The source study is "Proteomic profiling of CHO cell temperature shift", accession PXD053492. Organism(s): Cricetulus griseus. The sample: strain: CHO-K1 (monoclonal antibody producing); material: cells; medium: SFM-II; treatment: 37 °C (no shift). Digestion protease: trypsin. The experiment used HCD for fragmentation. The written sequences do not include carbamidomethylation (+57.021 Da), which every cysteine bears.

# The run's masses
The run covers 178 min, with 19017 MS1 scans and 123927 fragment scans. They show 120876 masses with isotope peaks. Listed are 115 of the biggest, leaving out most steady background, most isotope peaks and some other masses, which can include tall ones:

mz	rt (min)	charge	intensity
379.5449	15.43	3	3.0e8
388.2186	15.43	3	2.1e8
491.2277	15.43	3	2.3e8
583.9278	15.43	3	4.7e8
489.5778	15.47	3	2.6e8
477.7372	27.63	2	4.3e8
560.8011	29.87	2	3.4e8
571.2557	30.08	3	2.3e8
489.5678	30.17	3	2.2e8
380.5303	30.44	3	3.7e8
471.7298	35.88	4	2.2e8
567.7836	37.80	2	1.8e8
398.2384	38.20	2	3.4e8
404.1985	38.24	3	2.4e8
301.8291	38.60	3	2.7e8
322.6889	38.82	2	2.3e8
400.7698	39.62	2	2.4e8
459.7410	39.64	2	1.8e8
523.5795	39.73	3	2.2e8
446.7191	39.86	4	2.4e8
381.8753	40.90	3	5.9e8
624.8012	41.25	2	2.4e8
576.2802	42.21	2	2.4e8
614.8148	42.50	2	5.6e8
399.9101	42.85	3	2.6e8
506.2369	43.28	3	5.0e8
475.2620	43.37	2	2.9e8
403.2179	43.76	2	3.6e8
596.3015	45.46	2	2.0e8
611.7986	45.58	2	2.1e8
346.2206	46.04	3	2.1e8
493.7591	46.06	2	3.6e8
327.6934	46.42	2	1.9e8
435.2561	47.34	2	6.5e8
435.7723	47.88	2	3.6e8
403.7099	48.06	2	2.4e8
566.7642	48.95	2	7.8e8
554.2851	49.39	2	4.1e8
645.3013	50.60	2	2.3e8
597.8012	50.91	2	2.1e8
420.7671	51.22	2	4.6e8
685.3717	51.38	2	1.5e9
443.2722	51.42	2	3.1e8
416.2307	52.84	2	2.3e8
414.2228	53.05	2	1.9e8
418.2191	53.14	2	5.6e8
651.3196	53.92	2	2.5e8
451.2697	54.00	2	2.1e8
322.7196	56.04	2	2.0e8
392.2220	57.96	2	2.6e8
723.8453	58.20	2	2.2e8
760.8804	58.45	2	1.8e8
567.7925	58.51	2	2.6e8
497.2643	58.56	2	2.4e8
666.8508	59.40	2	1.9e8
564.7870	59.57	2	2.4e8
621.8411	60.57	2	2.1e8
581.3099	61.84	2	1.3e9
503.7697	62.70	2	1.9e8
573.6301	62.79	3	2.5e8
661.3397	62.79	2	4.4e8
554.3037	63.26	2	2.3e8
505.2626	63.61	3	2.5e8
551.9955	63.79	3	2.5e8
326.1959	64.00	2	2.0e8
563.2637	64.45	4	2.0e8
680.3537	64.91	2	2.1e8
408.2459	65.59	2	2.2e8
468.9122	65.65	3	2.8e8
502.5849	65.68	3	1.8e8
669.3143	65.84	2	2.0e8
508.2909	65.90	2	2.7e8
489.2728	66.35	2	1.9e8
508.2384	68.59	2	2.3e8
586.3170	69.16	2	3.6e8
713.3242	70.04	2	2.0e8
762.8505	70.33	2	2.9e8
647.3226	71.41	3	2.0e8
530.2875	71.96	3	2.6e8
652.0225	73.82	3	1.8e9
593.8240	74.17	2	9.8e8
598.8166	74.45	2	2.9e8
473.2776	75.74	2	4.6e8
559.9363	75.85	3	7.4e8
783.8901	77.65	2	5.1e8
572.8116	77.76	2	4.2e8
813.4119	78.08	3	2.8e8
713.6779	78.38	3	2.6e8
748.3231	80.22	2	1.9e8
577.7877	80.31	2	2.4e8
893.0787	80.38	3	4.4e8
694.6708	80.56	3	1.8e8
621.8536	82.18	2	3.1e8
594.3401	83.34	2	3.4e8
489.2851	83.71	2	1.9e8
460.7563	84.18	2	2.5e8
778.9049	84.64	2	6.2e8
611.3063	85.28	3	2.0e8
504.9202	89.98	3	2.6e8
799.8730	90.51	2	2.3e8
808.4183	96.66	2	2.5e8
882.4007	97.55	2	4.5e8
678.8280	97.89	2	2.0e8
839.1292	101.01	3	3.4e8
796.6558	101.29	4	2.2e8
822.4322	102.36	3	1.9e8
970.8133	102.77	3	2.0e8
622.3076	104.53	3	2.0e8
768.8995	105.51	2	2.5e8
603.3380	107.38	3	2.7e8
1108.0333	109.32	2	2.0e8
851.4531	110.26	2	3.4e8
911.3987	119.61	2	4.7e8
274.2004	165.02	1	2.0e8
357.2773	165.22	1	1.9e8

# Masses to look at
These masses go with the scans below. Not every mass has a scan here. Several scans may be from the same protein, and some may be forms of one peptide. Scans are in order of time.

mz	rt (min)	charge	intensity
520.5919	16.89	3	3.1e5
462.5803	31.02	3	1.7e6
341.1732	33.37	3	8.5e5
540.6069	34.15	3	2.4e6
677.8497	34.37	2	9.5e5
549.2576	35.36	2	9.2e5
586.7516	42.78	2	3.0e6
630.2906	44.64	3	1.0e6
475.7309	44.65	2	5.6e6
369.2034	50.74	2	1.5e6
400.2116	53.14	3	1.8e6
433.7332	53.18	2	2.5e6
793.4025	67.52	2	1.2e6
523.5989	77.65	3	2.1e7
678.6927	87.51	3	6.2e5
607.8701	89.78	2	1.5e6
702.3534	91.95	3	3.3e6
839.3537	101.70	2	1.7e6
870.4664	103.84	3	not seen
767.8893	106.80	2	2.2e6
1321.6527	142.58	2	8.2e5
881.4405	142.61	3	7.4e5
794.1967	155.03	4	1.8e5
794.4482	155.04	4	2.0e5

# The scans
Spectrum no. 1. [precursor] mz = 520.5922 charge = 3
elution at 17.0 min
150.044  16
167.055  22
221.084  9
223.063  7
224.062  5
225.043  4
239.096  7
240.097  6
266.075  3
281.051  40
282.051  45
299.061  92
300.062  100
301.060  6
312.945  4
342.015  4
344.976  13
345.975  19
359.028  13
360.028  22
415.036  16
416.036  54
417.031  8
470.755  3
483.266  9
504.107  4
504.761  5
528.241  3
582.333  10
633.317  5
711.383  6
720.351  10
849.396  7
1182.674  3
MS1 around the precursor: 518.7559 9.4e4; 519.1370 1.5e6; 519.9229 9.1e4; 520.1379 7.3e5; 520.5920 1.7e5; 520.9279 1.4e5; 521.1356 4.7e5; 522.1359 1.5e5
ID: TRAPGVEESTAQEGK (confidence 90%)
Protein: Microtubule-associated protein 1A (Map1a, A0A9J7G8Z0)
Annotated peaks:
  633.317 y6
  720.351 y7
  849.396 y8
  483.266 b5
  582.333 b6
  711.383 b7

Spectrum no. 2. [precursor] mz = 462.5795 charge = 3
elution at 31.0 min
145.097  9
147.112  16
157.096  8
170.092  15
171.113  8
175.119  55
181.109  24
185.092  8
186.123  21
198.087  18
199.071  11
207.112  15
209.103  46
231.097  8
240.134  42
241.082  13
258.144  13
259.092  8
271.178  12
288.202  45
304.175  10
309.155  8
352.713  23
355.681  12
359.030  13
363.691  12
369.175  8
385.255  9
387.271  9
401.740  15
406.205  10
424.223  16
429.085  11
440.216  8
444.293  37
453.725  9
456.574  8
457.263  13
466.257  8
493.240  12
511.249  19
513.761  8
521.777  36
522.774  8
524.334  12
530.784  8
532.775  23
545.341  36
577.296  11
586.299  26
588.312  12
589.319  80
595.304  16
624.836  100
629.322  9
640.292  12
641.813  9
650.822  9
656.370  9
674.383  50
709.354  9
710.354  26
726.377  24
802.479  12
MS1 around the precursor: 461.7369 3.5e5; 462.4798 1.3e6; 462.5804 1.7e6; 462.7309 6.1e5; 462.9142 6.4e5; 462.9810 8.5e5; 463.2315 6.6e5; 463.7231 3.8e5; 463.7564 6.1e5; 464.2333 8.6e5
ID: HALGSSEYPIRR (confidence 99%)
Protein: Galactokinase (Galk1, A0A3L7HBS5)
Annotated peaks:
  175.119 y1
  271.178 y4^2
  352.713 y5^2
  532.775 y9^2
  589.319 y10^2
  624.836 y11^2
  209.103 b2
  524.334 y4-NH3
  304.175 b3-H2O
  181.109 a2
  456.574 precursor-H2O^3
Likely interfering peptide: EKPSSEEEEKETGVLR, 4+, precursor 462.48. Ions: b2 258.144, y2 288.202, y3 387.271, y4 444.293, y5 545.341, y6 674.383, y7 802.479

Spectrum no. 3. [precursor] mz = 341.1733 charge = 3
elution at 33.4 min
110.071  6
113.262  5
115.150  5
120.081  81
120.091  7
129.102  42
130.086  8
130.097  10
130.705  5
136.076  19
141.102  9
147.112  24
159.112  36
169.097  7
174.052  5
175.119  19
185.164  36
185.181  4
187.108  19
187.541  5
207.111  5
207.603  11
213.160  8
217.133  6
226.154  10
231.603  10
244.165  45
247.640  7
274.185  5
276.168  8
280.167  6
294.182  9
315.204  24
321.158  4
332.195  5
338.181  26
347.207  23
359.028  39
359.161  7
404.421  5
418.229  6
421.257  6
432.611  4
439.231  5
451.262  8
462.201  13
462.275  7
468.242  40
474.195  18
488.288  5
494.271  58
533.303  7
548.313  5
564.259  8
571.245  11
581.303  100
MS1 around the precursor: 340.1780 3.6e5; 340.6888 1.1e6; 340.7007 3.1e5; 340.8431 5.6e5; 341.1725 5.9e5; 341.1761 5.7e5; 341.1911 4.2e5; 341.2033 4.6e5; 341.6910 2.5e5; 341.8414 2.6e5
ID: DSRDPLYR (confidence 80%)
Protein: Nuclear receptor coactivator 5 (Ncoa5, G3H8U6), if the peptide is right
Annotated peaks:
  175.119 y1
  338.181 y2
  451.262 y3
  548.313 y4
  359.161 b3
  474.195 b4
  571.245 b5
  321.158 y2-NH3
  136.076 imm Y

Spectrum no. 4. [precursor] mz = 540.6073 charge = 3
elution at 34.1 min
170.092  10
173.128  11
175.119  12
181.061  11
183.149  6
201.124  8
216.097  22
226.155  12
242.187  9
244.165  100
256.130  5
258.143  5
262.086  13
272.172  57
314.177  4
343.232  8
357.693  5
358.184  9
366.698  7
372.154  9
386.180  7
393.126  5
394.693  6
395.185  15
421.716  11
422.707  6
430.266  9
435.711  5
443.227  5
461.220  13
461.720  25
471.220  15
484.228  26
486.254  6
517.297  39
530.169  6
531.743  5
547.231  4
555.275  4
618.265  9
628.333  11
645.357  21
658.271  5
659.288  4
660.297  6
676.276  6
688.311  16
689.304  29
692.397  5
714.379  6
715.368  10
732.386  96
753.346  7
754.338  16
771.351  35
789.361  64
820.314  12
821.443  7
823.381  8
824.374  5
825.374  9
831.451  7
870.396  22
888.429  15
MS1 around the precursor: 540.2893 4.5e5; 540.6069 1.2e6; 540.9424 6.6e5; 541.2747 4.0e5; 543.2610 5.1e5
ID: LKEDSDTVSQSSVPK (confidence 99%)
Protein: Zinc finger CCCH domain-containing protein 11A isoform X4 (Zc3h11a, A0A9J7GXN8)
Annotated peaks:
  244.165 y2
  343.232 y3
  430.266 y4
  517.297 y5
  645.357 y6
  732.386 y7
  366.698 y7^2
  831.451 y8
  242.187 b2
  486.254 b4
  688.311 b6
  789.361 b7
  395.185 b7^2
  888.429 b8
  226.155 y2-H2O
  628.333 y6-NH3
  314.177 y6-H2O^2
  714.379 y7-H2O
  715.368 y7-NH3
  357.693 y7-H2O^2
  358.184 y7-NH3^2
  555.275 b5-H2O
  771.351 b7-H2O
  386.180 b7-H2O^2
  435.711 b8-H2O^2
  173.128 internal TV-CO
  201.124 internal TV
  216.097 internal SQ
  258.143 internal KE

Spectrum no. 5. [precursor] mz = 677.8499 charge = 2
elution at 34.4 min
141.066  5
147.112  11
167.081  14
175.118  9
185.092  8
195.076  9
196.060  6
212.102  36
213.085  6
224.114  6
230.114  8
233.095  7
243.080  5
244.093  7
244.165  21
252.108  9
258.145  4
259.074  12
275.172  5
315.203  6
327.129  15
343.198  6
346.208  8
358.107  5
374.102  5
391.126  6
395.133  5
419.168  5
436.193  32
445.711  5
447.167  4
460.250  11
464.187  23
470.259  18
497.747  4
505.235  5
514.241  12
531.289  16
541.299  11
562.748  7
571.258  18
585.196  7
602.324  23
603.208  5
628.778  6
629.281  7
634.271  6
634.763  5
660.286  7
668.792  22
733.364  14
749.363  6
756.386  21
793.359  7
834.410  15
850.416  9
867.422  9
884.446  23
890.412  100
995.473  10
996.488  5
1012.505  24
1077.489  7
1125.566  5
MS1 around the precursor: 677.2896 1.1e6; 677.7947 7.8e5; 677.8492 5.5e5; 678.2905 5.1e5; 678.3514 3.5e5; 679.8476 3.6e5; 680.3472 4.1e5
ID: GTALQQSQAPEPK (confidence 99%)
Protein: Microtubule-associated protein 1A (Map1a, A0A9J7G8Z0)
Annotated peaks:
  147.112 y1
  244.165 y2
  470.259 y4
  541.299 y5
  756.386 y7
  884.446 y8
  1012.505 y9
  230.114 b3
  343.198 b4
  995.473 y9-NH3
  497.747 y9-H2O^2
  141.066 b2-H2O
  212.102 b3-H2O
  867.422 b9-H2O
  315.203 a4
Likely interfering peptide: EM(ox)DQTMAANAQK, 2+, precursor 677.29. Ions: y2 275.172, y3 346.208, y4 460.250, y5 531.289, y6 602.324, y7 733.364, y8 834.410

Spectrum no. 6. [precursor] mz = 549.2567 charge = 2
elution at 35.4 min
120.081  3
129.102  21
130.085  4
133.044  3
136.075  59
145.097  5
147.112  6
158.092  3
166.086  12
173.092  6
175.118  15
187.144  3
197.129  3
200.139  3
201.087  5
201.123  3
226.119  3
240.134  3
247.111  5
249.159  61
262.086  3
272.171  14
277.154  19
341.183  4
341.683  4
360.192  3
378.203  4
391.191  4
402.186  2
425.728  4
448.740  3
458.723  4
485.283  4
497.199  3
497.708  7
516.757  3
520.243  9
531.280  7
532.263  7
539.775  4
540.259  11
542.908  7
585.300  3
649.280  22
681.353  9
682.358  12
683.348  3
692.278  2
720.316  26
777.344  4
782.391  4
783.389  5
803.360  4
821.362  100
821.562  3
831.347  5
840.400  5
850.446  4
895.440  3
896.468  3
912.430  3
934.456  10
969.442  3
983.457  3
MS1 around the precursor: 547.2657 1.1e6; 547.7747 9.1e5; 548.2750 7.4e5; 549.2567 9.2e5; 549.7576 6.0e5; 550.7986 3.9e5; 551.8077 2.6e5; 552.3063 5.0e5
ID: YLTAEETDR (confidence 99%)
Protein: Nuclear receptor coactivator 5 (Ncoa5, G3H8U6)
Annotated peaks:
  175.118 y1
  391.191 y3
  520.243 y4
  649.280 y5
  720.316 y6
  821.362 y7
  934.456 y8
  277.154 b2
  378.203 b3
  158.092 y1-NH3
  803.360 y7-H2O
  402.186 y7-H2O^2
  458.723 y8-H2O^2
  360.192 b3-H2O
  249.159 a2
  540.259 precursor-H2O^2
  145.097 internal TA-CO
  173.092 internal TA
  201.087 internal AE
  136.075 imm Y

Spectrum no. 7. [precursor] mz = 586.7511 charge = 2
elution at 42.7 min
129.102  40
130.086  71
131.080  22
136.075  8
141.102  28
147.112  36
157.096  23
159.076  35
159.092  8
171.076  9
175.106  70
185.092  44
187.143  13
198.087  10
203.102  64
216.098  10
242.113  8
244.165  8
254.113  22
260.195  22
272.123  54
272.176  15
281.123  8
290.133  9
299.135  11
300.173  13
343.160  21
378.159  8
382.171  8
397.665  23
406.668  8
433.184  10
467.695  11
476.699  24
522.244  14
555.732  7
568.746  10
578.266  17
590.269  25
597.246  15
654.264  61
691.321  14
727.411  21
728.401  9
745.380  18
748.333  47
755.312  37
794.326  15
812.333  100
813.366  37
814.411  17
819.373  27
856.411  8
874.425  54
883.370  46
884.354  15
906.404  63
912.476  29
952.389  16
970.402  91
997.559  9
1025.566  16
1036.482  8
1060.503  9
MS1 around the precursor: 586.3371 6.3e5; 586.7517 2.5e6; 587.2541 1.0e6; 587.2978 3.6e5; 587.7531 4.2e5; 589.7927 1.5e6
ID: TTSAGTGGM(ox)W(diox)R (confidence 85%)
Protein: Protein transport protein Sec61 subunit beta (Sec61b, G3H7H4)
Annotated peaks:
  597.246 y4
  654.264 y5
  755.312 y6
  378.159 y6^2
  812.333 y7
  406.668 y7^2
  883.370 y8
  970.402 y9
  203.102 b2
  290.133 b3
  590.269 y5-CH4SO
  748.333 y7-CH4SO
  794.326 y7-H2O
  397.665 y7-H2O^2
  819.373 y8-CH4SO
  433.184 y8-H2O^2
  906.404 y9-CH4SO
  952.389 y9-H2O
  476.699 y9-H2O^2
  185.092 b2-H2O
  272.123 b3-H2O
  343.160 b4-H2O
  175.106 a2
  131.080 internal SA-CO
  159.076 internal SA
  198.087 internal SAG-H2O
  216.098 internal SAG
  159.092 imm W

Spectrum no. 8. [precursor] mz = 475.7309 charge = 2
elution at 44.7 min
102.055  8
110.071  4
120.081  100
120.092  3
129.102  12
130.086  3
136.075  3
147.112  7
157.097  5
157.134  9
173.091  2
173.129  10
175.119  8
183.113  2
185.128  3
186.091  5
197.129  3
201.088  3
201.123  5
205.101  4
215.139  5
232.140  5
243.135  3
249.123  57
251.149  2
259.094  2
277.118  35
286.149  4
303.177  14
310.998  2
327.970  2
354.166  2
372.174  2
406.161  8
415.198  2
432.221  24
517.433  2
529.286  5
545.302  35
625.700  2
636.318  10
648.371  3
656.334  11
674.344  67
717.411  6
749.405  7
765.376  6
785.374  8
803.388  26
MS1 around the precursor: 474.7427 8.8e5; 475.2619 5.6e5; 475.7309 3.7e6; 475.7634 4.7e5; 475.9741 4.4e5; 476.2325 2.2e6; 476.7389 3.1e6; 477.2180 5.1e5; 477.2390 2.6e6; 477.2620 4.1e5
ID: FEELEAGR (confidence 99%)
Protein: Galactokinase (Galk1, A0A3L7HBS5)
Annotated peaks:
  175.119 y1
  232.140 y2
  303.177 y3
  432.221 y4
  545.302 y5
  674.344 y6
  803.388 y7
  277.118 b2
  406.161 b3
  286.149 y3-NH3
  656.334 y6-H2O
  785.374 y7-H2O
  249.123 a2
  173.091 internal EA-CO
  201.088 internal EA
  215.139 internal EL-CO
  243.135 internal EL
  354.166 internal EEL-H2O
  372.174 internal EEL
  102.055 imm E
  120.081 imm F

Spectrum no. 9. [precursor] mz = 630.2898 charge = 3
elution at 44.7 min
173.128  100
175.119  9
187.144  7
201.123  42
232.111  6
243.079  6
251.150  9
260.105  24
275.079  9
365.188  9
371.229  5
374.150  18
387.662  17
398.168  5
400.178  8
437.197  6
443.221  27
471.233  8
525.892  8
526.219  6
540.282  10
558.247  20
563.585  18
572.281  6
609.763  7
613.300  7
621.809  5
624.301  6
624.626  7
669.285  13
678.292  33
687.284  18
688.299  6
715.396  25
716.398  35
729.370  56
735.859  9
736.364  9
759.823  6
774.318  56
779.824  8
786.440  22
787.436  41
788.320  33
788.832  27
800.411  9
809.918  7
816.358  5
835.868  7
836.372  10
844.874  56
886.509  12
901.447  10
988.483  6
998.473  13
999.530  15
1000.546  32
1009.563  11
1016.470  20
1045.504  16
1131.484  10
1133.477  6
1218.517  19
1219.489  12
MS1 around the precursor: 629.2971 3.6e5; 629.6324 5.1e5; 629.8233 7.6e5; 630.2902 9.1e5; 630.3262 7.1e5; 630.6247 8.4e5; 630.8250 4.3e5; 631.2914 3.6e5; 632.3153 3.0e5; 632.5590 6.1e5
ID: SLLGYHSGGGSVSEDHMR (confidence 99%)
Protein: Cytochrome P450 20A1 isoform X4 (LOC100768685, A0A8C2MLB1)
Annotated peaks:
  175.119 y1
  443.221 y3
  558.247 y4
  687.284 y5
  774.318 y6
  387.662 y6^2
  437.197 y7^2
  1131.484 y11
  1218.517 y12
  609.763 y12^2
  678.292 y13^2
  759.823 y14^2
  525.892 y15^3
  844.874 y16^2
  563.585 y16^3
  201.123 b2
  371.229 b4
  1016.470 b11
  779.824 y15-NH3^2
  835.868 y16-H2O^2
  998.473 b11-H2O
  173.128 a2
  988.483 a11
  471.233 internal LGYH
  836.372 y16-H2O^2 isotope

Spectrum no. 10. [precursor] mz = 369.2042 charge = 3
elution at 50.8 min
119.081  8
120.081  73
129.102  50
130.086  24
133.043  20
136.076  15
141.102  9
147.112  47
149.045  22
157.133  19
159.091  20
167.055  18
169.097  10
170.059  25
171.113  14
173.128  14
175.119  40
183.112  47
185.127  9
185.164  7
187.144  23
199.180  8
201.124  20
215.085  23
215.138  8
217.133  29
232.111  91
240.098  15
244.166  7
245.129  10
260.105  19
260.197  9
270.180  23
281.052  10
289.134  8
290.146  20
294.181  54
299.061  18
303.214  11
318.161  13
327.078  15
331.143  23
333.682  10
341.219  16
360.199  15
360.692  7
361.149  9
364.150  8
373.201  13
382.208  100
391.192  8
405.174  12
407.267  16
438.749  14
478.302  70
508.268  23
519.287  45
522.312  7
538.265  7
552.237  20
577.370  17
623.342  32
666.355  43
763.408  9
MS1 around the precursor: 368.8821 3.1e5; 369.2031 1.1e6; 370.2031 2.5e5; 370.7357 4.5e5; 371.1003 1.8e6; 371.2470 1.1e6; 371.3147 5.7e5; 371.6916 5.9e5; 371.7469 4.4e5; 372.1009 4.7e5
ID: EVLPFTDRK selected as M+1 (confidence 99%)
Protein: General transcription factor 3C polypeptide 4 (Gtf3c4, G3IFQ2)
Annotated peaks:
  147.112 y1
  303.214 y2
  519.287 y4
  666.355 y5
  333.682 y5^2
  763.408 y6
  382.208 y6^2
  438.749 y7^2
  129.102 y1-H2O
  130.086 y1-NH3
  373.201 y6-H2O^2
  201.124 a2
  364.150 internal FTD
  120.081 imm F

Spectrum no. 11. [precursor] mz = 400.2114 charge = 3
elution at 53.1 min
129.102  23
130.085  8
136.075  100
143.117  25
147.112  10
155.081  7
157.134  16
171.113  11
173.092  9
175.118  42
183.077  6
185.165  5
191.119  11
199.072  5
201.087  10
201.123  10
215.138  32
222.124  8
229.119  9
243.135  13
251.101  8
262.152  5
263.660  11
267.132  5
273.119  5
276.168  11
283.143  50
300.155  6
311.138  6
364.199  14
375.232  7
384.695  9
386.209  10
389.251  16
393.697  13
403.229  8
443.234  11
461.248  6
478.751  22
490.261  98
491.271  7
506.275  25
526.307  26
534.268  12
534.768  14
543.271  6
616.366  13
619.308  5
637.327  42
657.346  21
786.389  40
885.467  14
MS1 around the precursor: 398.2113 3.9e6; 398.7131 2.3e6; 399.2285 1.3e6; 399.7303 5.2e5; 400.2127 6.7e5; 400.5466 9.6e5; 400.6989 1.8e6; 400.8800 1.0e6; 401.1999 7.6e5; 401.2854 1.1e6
ID: IEAVEMHLTR (confidence 99%)
Protein: General transcription factor 3C polypeptide 4 (Gtf3c4, G3IFQ2)
Annotated peaks:
  175.118 y1
  276.168 y2
  389.251 y3
  526.307 y4
  263.660 y4^2
  657.346 y5
  786.389 y6
  393.697 y6^2
  885.467 y7
  443.234 y7^2
  478.751 y8^2
  543.271 y9^2
  243.135 b2
  384.695 y6-H2O^2
  534.268 y9-H2O^2
  534.768 y9-NH3^2
  215.138 a2
  300.155 internal EAV

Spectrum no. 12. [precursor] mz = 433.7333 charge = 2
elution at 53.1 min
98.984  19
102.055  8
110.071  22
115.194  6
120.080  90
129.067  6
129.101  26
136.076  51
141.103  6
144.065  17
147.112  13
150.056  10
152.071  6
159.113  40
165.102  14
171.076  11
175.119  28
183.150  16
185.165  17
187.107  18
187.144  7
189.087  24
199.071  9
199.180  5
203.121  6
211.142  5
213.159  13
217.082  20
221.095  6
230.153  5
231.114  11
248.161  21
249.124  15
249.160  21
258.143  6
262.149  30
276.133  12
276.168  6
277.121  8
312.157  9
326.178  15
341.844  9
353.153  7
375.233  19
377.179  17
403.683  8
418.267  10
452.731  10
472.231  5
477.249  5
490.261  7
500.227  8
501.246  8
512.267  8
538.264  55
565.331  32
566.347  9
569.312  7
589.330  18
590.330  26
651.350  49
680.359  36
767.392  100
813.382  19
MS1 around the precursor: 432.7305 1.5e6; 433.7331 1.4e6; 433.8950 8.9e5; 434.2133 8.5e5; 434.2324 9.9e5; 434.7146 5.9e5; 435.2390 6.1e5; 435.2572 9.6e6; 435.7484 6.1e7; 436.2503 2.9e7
ID: VSDFGLTK (confidence 99%)
Protein: Tyrosine-protein kinase (Csk, G3IIC0)
Annotated peaks:
  147.112 y1
  248.161 y2
  418.267 y4
  565.331 y5
  680.359 y6
  767.392 y7
  187.107 b2
  129.101 y1-H2O
  230.153 y2-H2O
  159.113 a2
  120.080 imm F

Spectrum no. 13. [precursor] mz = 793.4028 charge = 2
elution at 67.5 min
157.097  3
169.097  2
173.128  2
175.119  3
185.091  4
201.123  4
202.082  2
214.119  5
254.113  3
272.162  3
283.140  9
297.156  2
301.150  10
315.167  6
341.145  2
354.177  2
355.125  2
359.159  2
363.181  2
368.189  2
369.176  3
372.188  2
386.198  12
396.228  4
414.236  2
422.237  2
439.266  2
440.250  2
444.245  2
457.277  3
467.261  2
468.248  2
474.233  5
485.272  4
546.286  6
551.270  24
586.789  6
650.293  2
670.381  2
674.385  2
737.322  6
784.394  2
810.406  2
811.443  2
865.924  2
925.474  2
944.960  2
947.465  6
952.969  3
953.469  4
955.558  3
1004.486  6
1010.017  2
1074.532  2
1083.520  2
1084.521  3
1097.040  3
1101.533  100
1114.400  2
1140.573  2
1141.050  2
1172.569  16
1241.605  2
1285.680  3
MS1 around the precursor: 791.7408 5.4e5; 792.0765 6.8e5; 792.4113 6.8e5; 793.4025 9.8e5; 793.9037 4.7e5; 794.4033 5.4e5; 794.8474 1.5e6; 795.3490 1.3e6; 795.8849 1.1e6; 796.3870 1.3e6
ID: VNSLAPGPISGTEGMR (confidence 99%)
Protein: Peroxisomal 2,4-dienoyl-CoA reductase [(3E)-enoyl-CoA-producing] (Decr2, A0A9J7KBN5)
Annotated peaks:
  175.119 y1
  363.181 y3
  650.293 y6
  737.322 y7
  947.465 y9
  474.233 y9^2
  1004.486 y10
  1101.533 y11
  551.270 y11^2
  1172.569 y12
  586.789 y12^2
  214.119 b2
  301.150 b3
  414.236 b4
  485.272 b5
  1083.520 y11-H2O
  1084.521 y11-NH3
  283.140 b3-H2O
  396.228 b4-H2O
  467.261 b5-H2O
  468.248 b5-NH3
  457.277 a5
  784.394 precursor-H2O^2
  169.097 internal AP
  173.128 internal SL-CO
  201.123 internal SL
  202.082 internal NS
  272.162 internal SLA
  297.156 internal NSL-H2O
  315.167 internal NSL

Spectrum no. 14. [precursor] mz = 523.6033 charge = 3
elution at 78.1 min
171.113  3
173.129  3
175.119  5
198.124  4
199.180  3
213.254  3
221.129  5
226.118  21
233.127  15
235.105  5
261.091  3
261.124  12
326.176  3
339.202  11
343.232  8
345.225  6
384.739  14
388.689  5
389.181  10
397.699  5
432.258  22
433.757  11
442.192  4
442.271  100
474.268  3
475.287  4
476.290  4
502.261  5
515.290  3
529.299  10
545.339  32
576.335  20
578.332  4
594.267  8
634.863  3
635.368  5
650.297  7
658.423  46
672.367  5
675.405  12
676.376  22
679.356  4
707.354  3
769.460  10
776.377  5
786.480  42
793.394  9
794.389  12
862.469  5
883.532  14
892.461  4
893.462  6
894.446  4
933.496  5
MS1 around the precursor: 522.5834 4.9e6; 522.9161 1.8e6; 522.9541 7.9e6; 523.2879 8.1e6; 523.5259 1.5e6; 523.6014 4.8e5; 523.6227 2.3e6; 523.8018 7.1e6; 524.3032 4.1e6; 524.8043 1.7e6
ID: MHPEVISVFGEPVK (confidence 90%)
Protein: Mitochondrial import inner membrane translocase subunit Tim21 (Timm21, G3IBV8)
Annotated peaks:
  343.232 y3
  529.299 y5
  676.376 y6
  862.469 y8
  594.267 b5
  707.354 b6
  794.389 b7
  397.699 b7^2
  893.462 b8
  776.377 b7-H2O
  388.689 b7-H2O^2
  679.356 a6
Likely interfering peptide: YPQLLSGIR, 2+, precursor 523.80. Ions: y1 175.119, b2 261.124, y3 345.225, b3 389.181, y4 432.258, y5 545.339, y6 658.423, y7 786.480, y8 883.532

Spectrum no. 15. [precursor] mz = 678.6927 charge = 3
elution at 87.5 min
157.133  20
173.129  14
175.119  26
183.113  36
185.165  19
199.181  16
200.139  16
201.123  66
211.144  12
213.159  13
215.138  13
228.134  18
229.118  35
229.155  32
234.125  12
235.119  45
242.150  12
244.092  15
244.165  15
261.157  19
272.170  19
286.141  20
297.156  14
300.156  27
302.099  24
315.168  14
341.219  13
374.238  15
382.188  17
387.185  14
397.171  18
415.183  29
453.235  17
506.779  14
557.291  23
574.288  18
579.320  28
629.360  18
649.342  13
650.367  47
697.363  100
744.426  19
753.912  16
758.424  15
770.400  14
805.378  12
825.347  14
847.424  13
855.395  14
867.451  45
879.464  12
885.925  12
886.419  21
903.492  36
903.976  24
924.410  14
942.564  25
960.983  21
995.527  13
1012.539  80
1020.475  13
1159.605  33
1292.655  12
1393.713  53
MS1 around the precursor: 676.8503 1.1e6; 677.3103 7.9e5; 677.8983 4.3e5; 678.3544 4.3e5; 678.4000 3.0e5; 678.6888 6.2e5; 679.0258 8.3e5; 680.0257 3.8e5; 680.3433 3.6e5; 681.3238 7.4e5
ID: LDGEIIPHFPANQEVLNK (confidence 99%)
Protein: Adenylosuccinate synthetase isozyme 2 (ADSS, V5QSN9)
Annotated peaks:
  261.157 y2
  374.238 y3
  1012.539 y9
  506.779 y9^2
  1159.605 y10
  1393.713 y12
  697.363 y12^2
  753.912 y13^2
  903.492 y16^2
  960.983 y17^2
  229.118 b2
  286.141 b3
  415.183 b4
  995.527 y9-NH3
  397.171 b4-H2O
  201.123 a2
  387.185 a4
  300.156 internal GEI
  302.099 internal DGE
  382.188 internal PHF

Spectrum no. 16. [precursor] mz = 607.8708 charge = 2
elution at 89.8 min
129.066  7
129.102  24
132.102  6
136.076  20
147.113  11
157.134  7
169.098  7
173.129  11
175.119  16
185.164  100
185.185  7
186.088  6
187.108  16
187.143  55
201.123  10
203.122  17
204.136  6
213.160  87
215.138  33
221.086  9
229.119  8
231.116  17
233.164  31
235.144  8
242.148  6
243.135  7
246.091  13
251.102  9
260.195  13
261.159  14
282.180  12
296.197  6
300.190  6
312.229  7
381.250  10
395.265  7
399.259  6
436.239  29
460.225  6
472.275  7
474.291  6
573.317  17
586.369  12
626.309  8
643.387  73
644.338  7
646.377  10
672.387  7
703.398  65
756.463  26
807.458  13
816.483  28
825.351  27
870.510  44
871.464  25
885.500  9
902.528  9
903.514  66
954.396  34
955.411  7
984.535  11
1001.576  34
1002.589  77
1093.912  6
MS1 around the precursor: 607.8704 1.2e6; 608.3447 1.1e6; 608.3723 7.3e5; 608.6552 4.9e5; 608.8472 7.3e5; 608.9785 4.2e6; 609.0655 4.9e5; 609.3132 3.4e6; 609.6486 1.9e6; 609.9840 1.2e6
ID: LVVSLGTADVLK (confidence 99%)
Protein: Cytochrome P450 20A1 isoform X4 (LOC100768685, A0A8C2MLB1)
Annotated peaks:
  147.113 y1
  260.195 y2
  474.291 y4
  646.377 y6
  703.398 y7
  816.483 y8
  903.514 y9
  1002.589 y10
  213.160 b2
  312.229 b3
  399.259 b4
  129.102 y1-H2O
  885.500 y9-H2O
  381.250 b4-H2O
  185.164 a2
  282.180 internal VSL-H2O
  300.190 internal VSL
Likely interfering peptide: TLMNLGGLAVAR, 2+, precursor 608.35. Ions: y1 175.119, b2 215.138, b4 460.225, y6 586.369, y7 643.387, y9 870.510

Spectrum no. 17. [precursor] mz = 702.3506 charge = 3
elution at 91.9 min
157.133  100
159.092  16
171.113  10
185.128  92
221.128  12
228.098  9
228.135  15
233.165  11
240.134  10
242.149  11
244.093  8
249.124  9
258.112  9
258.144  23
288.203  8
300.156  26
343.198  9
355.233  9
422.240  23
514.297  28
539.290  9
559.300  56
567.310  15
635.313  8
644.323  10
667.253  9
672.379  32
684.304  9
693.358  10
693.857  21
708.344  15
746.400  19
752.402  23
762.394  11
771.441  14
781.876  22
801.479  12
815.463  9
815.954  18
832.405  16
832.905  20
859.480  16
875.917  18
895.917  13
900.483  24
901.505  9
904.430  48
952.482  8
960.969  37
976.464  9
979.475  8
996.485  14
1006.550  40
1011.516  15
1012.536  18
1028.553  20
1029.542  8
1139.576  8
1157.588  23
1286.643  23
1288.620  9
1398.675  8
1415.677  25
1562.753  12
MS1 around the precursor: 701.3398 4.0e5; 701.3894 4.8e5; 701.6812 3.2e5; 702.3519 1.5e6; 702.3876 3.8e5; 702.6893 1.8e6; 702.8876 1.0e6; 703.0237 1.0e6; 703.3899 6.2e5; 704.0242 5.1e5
ID: LALGSTFEEEQEVIHFQK (confidence 99%)
Protein: Cytochrome P450 20A1 isoform X4 (LOC100768685, A0A8C2MLB1)
Annotated peaks:
  422.240 y3
  559.300 y4
  672.379 y5
  771.441 y6
  900.483 y7
  1028.553 y8
  1157.588 y9
  1286.643 y10
  1415.677 y11
  708.344 y11^2
  1562.753 y12
  781.876 y12^2
  832.405 y13^2
  875.917 y14^2
  904.430 y15^2
  960.969 y16^2
  996.485 y17^2
  185.128 b2
  355.233 b4
  258.144 y2-NH3
  1011.516 y8-NH3
  1139.576 y9-H2O
  635.313 y10-NH3^2
  1398.675 y11-NH3
  895.917 y15-NH3^2
  157.133 a2
  171.113 internal LG
  221.128 internal TF-CO
  242.149 internal ALG
  249.124 internal TF
  832.905 y13^2 isotope

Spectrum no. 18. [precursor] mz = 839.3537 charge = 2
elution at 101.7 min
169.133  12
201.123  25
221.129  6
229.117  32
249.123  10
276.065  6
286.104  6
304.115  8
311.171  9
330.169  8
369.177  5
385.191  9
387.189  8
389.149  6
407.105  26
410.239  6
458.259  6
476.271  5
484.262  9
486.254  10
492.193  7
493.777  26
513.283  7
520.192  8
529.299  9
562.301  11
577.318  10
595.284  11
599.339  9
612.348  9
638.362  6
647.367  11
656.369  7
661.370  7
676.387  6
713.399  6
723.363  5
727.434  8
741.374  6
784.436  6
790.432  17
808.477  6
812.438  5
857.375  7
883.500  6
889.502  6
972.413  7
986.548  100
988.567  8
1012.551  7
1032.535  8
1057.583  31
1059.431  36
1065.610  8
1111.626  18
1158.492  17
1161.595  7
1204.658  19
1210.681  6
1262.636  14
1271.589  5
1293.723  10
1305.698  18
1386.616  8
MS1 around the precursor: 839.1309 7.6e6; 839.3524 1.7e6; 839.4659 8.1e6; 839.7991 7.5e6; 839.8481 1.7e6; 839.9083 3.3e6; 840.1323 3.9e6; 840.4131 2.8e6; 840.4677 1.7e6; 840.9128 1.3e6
ID: MCDLVSDFDGFSER (confidence 90%)
Protein: Adenylosuccinate synthetase isozyme 2 (ADSS, V5QSN9)
Annotated peaks:
  595.284 y5
  857.375 y7
  972.413 y8
  1059.431 y9
  1158.492 y10
  1271.589 y11
  1386.616 y12
  407.105 b3
  520.192 b4
  492.193 a4
Likely interfering peptide: VETGVLKPGMVVTFAPVNVTTEVK, 3+, precursor 839.13. Ions: b2 229.117, b4 387.189, y4 476.271, b5 486.254, y5 577.318, b6 599.339, y6 676.387, b7 727.434, y7 790.432, y8 889.502, y9 986.548, b10 1012.551, y10 1057.583, y11 1204.658, b12 1210.681, y12 1305.698

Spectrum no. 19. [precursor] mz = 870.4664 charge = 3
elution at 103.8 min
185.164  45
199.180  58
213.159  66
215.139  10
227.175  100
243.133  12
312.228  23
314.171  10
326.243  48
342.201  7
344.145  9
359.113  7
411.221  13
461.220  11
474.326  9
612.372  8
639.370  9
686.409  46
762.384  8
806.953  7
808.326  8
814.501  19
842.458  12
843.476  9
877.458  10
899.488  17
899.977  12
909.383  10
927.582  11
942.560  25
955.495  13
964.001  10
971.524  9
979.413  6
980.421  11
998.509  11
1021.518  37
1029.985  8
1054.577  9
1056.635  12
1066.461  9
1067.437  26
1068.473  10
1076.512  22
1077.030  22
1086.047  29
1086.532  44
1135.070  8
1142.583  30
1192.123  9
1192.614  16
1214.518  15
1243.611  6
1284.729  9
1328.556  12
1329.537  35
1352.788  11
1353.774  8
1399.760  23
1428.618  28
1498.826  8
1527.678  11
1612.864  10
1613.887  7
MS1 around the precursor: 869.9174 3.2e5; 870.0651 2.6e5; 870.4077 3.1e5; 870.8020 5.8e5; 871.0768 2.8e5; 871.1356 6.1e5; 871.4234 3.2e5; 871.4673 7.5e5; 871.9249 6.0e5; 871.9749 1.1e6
ID: LLVLEDENANVDEVELKPDTLIK (confidence 99%)
Protein: Cullin-1 (Cul1, G3GXG0)
Annotated peaks:
  474.326 y4
  686.409 y6
  814.501 y7
  927.582 y8
  1056.635 y9
  1284.729 y11
  1399.760 y12
  1498.826 y13
  1612.864 y14
  806.953 y14^2
  842.458 y15^2
  899.488 y16^2
  964.001 y17^2
  1021.518 y18^2
  1086.047 y19^2
  1142.583 y20^2
  1192.123 y21^2
  227.175 b2
  326.243 b3
  955.495 y17-NH3^2
  1077.030 y19-H2O^2
  1192.614 b11-H2O
  199.180 a2
  185.164 internal LV-CO
  213.159 internal LV
  215.139 internal TL
  243.133 internal LE
  342.201 internal VLE
  344.145 internal VDE

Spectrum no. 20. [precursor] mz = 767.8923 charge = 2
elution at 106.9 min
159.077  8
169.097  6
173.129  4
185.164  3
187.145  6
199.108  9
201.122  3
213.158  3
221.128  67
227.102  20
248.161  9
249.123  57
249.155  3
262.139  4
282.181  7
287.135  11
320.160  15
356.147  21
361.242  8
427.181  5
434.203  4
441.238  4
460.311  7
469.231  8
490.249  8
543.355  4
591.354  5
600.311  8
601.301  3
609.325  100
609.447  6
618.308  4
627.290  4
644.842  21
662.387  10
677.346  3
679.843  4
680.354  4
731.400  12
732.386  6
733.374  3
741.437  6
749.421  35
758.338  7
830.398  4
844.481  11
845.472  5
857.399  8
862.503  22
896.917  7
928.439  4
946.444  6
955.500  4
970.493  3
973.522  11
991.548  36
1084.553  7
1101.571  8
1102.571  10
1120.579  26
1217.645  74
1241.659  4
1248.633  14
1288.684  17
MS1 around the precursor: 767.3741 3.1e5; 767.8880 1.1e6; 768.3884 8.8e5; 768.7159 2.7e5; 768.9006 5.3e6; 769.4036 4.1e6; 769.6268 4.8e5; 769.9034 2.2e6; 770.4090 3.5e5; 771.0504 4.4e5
ID: SAQFQELLQDLDK (confidence 90%)
Protein: Large ribosomal subunit protein mL64 (Gadd45gip1, G3HCY3)
Annotated peaks:
  262.139 y2
  490.249 y4
  618.308 y5
  731.400 y6
  844.481 y7
  973.522 y8
  1101.571 y9
  1248.633 y10
  159.077 b2
  287.135 b3
  434.203 b4
  955.500 y8-H2O
  1084.553 y9-NH3
  679.843 y11-H2O^2
  680.354 y11-NH3^2
  1102.571 y9 isotope

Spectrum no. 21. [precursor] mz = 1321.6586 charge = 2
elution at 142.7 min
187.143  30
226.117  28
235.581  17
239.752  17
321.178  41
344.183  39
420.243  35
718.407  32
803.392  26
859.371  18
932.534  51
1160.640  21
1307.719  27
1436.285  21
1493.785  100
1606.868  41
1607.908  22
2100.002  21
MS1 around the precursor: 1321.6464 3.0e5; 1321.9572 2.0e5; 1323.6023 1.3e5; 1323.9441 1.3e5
ID: TIELSDDDFLGEFEVTLGQIVSSK (confidence 90%)
Protein: Copine-3 (Cpne3, G3I9G3)
Annotated peaks:
  321.178 y3
  420.243 y4
  718.407 y7
  932.534 y9
  1160.640 y11
  1307.719 y12
  1493.785 y14
  1606.868 y15
  344.183 b3
  187.143 a2

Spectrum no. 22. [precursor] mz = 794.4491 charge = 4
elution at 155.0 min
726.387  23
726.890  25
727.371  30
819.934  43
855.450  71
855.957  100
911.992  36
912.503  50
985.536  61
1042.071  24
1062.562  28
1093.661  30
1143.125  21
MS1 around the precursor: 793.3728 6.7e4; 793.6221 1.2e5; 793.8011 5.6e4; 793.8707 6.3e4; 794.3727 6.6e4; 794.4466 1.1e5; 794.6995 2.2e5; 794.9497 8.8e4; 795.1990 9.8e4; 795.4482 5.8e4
ID: no peptide assigned

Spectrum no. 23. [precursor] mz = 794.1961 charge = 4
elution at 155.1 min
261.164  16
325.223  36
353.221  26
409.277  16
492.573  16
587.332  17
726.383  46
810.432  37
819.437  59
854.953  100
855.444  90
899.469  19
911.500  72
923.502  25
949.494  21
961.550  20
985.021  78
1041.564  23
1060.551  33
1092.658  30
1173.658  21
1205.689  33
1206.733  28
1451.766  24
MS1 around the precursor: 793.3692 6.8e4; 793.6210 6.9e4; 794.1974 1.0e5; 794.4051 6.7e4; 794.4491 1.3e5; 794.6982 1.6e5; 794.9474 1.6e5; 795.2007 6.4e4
ID: VGPVPVLVMSLLFIASVFMLHIWGKYTR (confidence 90%)
Protein: Protein transport protein Sec61 subunit beta (Sec61b, G3H7H4)
Annotated peaks:
  810.432 y6
  923.502 y7
  1060.551 y8
  1173.658 y9
  587.332 y9^2
  1451.766 y11
  726.383 y11^2
  819.437 y13^2
  854.953 y14^2
  911.500 y15^2
  985.021 y16^2
  1041.564 y17^2
  353.221 b4
  1092.658 b11
  961.550 b10-H2O
  325.223 a4

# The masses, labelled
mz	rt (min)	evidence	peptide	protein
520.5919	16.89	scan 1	TRAPGVEESTAQEGK	Map1a
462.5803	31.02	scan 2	HALGSSEYPIRR	Galk1
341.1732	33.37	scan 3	DSRDPLYR (uncertain)	Ncoa5, if the peptide is right
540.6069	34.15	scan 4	LKEDSDTVSQSSVPK	Zc3h11a
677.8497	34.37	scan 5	GTALQQSQAPEPK	Map1a
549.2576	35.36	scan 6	YLTAEETDR	Ncoa5
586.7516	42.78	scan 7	TTSAGTGGM(ox)W(diox)R	Sec61b
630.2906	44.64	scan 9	SLLGYHSGGGSVSEDHMR	Cytochrome P450 20A1 isoform X4 (A0A8C2MLB1)
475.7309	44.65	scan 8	FEELEAGR	Galk1
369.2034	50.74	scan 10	EVLPFTDRK selected as M+1	Gtf3c4
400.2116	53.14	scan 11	IEAVEMHLTR	Gtf3c4
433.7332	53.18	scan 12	VSDFGLTK	Csk
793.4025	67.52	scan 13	VNSLAPGPISGTEGMR	Decr2
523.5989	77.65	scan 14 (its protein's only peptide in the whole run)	MHPEVISVFGEPVK	Timm21 (rests on one peptide)
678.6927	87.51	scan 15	LDGEIIPHFPANQEVLNK	ADSS
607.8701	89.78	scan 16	LVVSLGTADVLK	Cytochrome P450 20A1 isoform X4 (A0A8C2MLB1)
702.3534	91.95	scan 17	LALGSTFEEEQEVIHFQK	Cytochrome P450 20A1 isoform X4 (A0A8C2MLB1)
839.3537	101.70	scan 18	MCDLVSDFDGFSER	ADSS
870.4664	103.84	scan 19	LLVLEDENANVDEVELKPDTLIK	Cul1
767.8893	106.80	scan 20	SAQFQELLQDLDK	Gadd45gip1
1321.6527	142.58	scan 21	TIELSDDDFLGEFEVTLGQIVSSK	Cpne3
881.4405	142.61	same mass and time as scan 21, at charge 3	TIELSDDDFLGEFEVTLGQIVSSK	Cpne3
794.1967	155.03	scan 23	VGPVPVLVMSLLFIASVFMLHIWGKYTR	Sec61b
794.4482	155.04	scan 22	not assigned	-

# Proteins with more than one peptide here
- Scans 1 and 5: 2 peptides of Microtubule-associated protein 1A (Map1a, A0A9J7G8Z0). These scans cover residues 1671-1683 and 1832-1846 of its 3015 residues.
- Scans 2 and 8: 2 peptides of Galactokinase (Galk1, A0A3L7HBS5). These scans cover residues 229-240 and 260-267 of its 392 residues.
- Scans 7 and 23: 2 peptides of Protein transport protein Sec61 subunit beta (Sec61b, G3H7H4). These scans cover residues 47-57 and 68-95 of its 96 residues.
- Scans 9, 16 and 17: 3 peptides of Cytochrome P450 20A1 isoform X4 (LOC100768685, A0A8C2MLB1). These scans cover residues 77-88, 106-123 and 179-196 of its 462 residues.
- Scans 10 and 11: 2 peptides of General transcription factor 3C polypeptide 4 (Gtf3c4, G3IFQ2). These scans cover residues 671-680 and 747-755 of its 817 residues.
- Scans 15 and 18: 2 peptides of Adenylosuccinate synthetase isozyme 2 (ADSS, V5QSN9). These scans cover residues 181-194 and 380-397 of its 456 residues.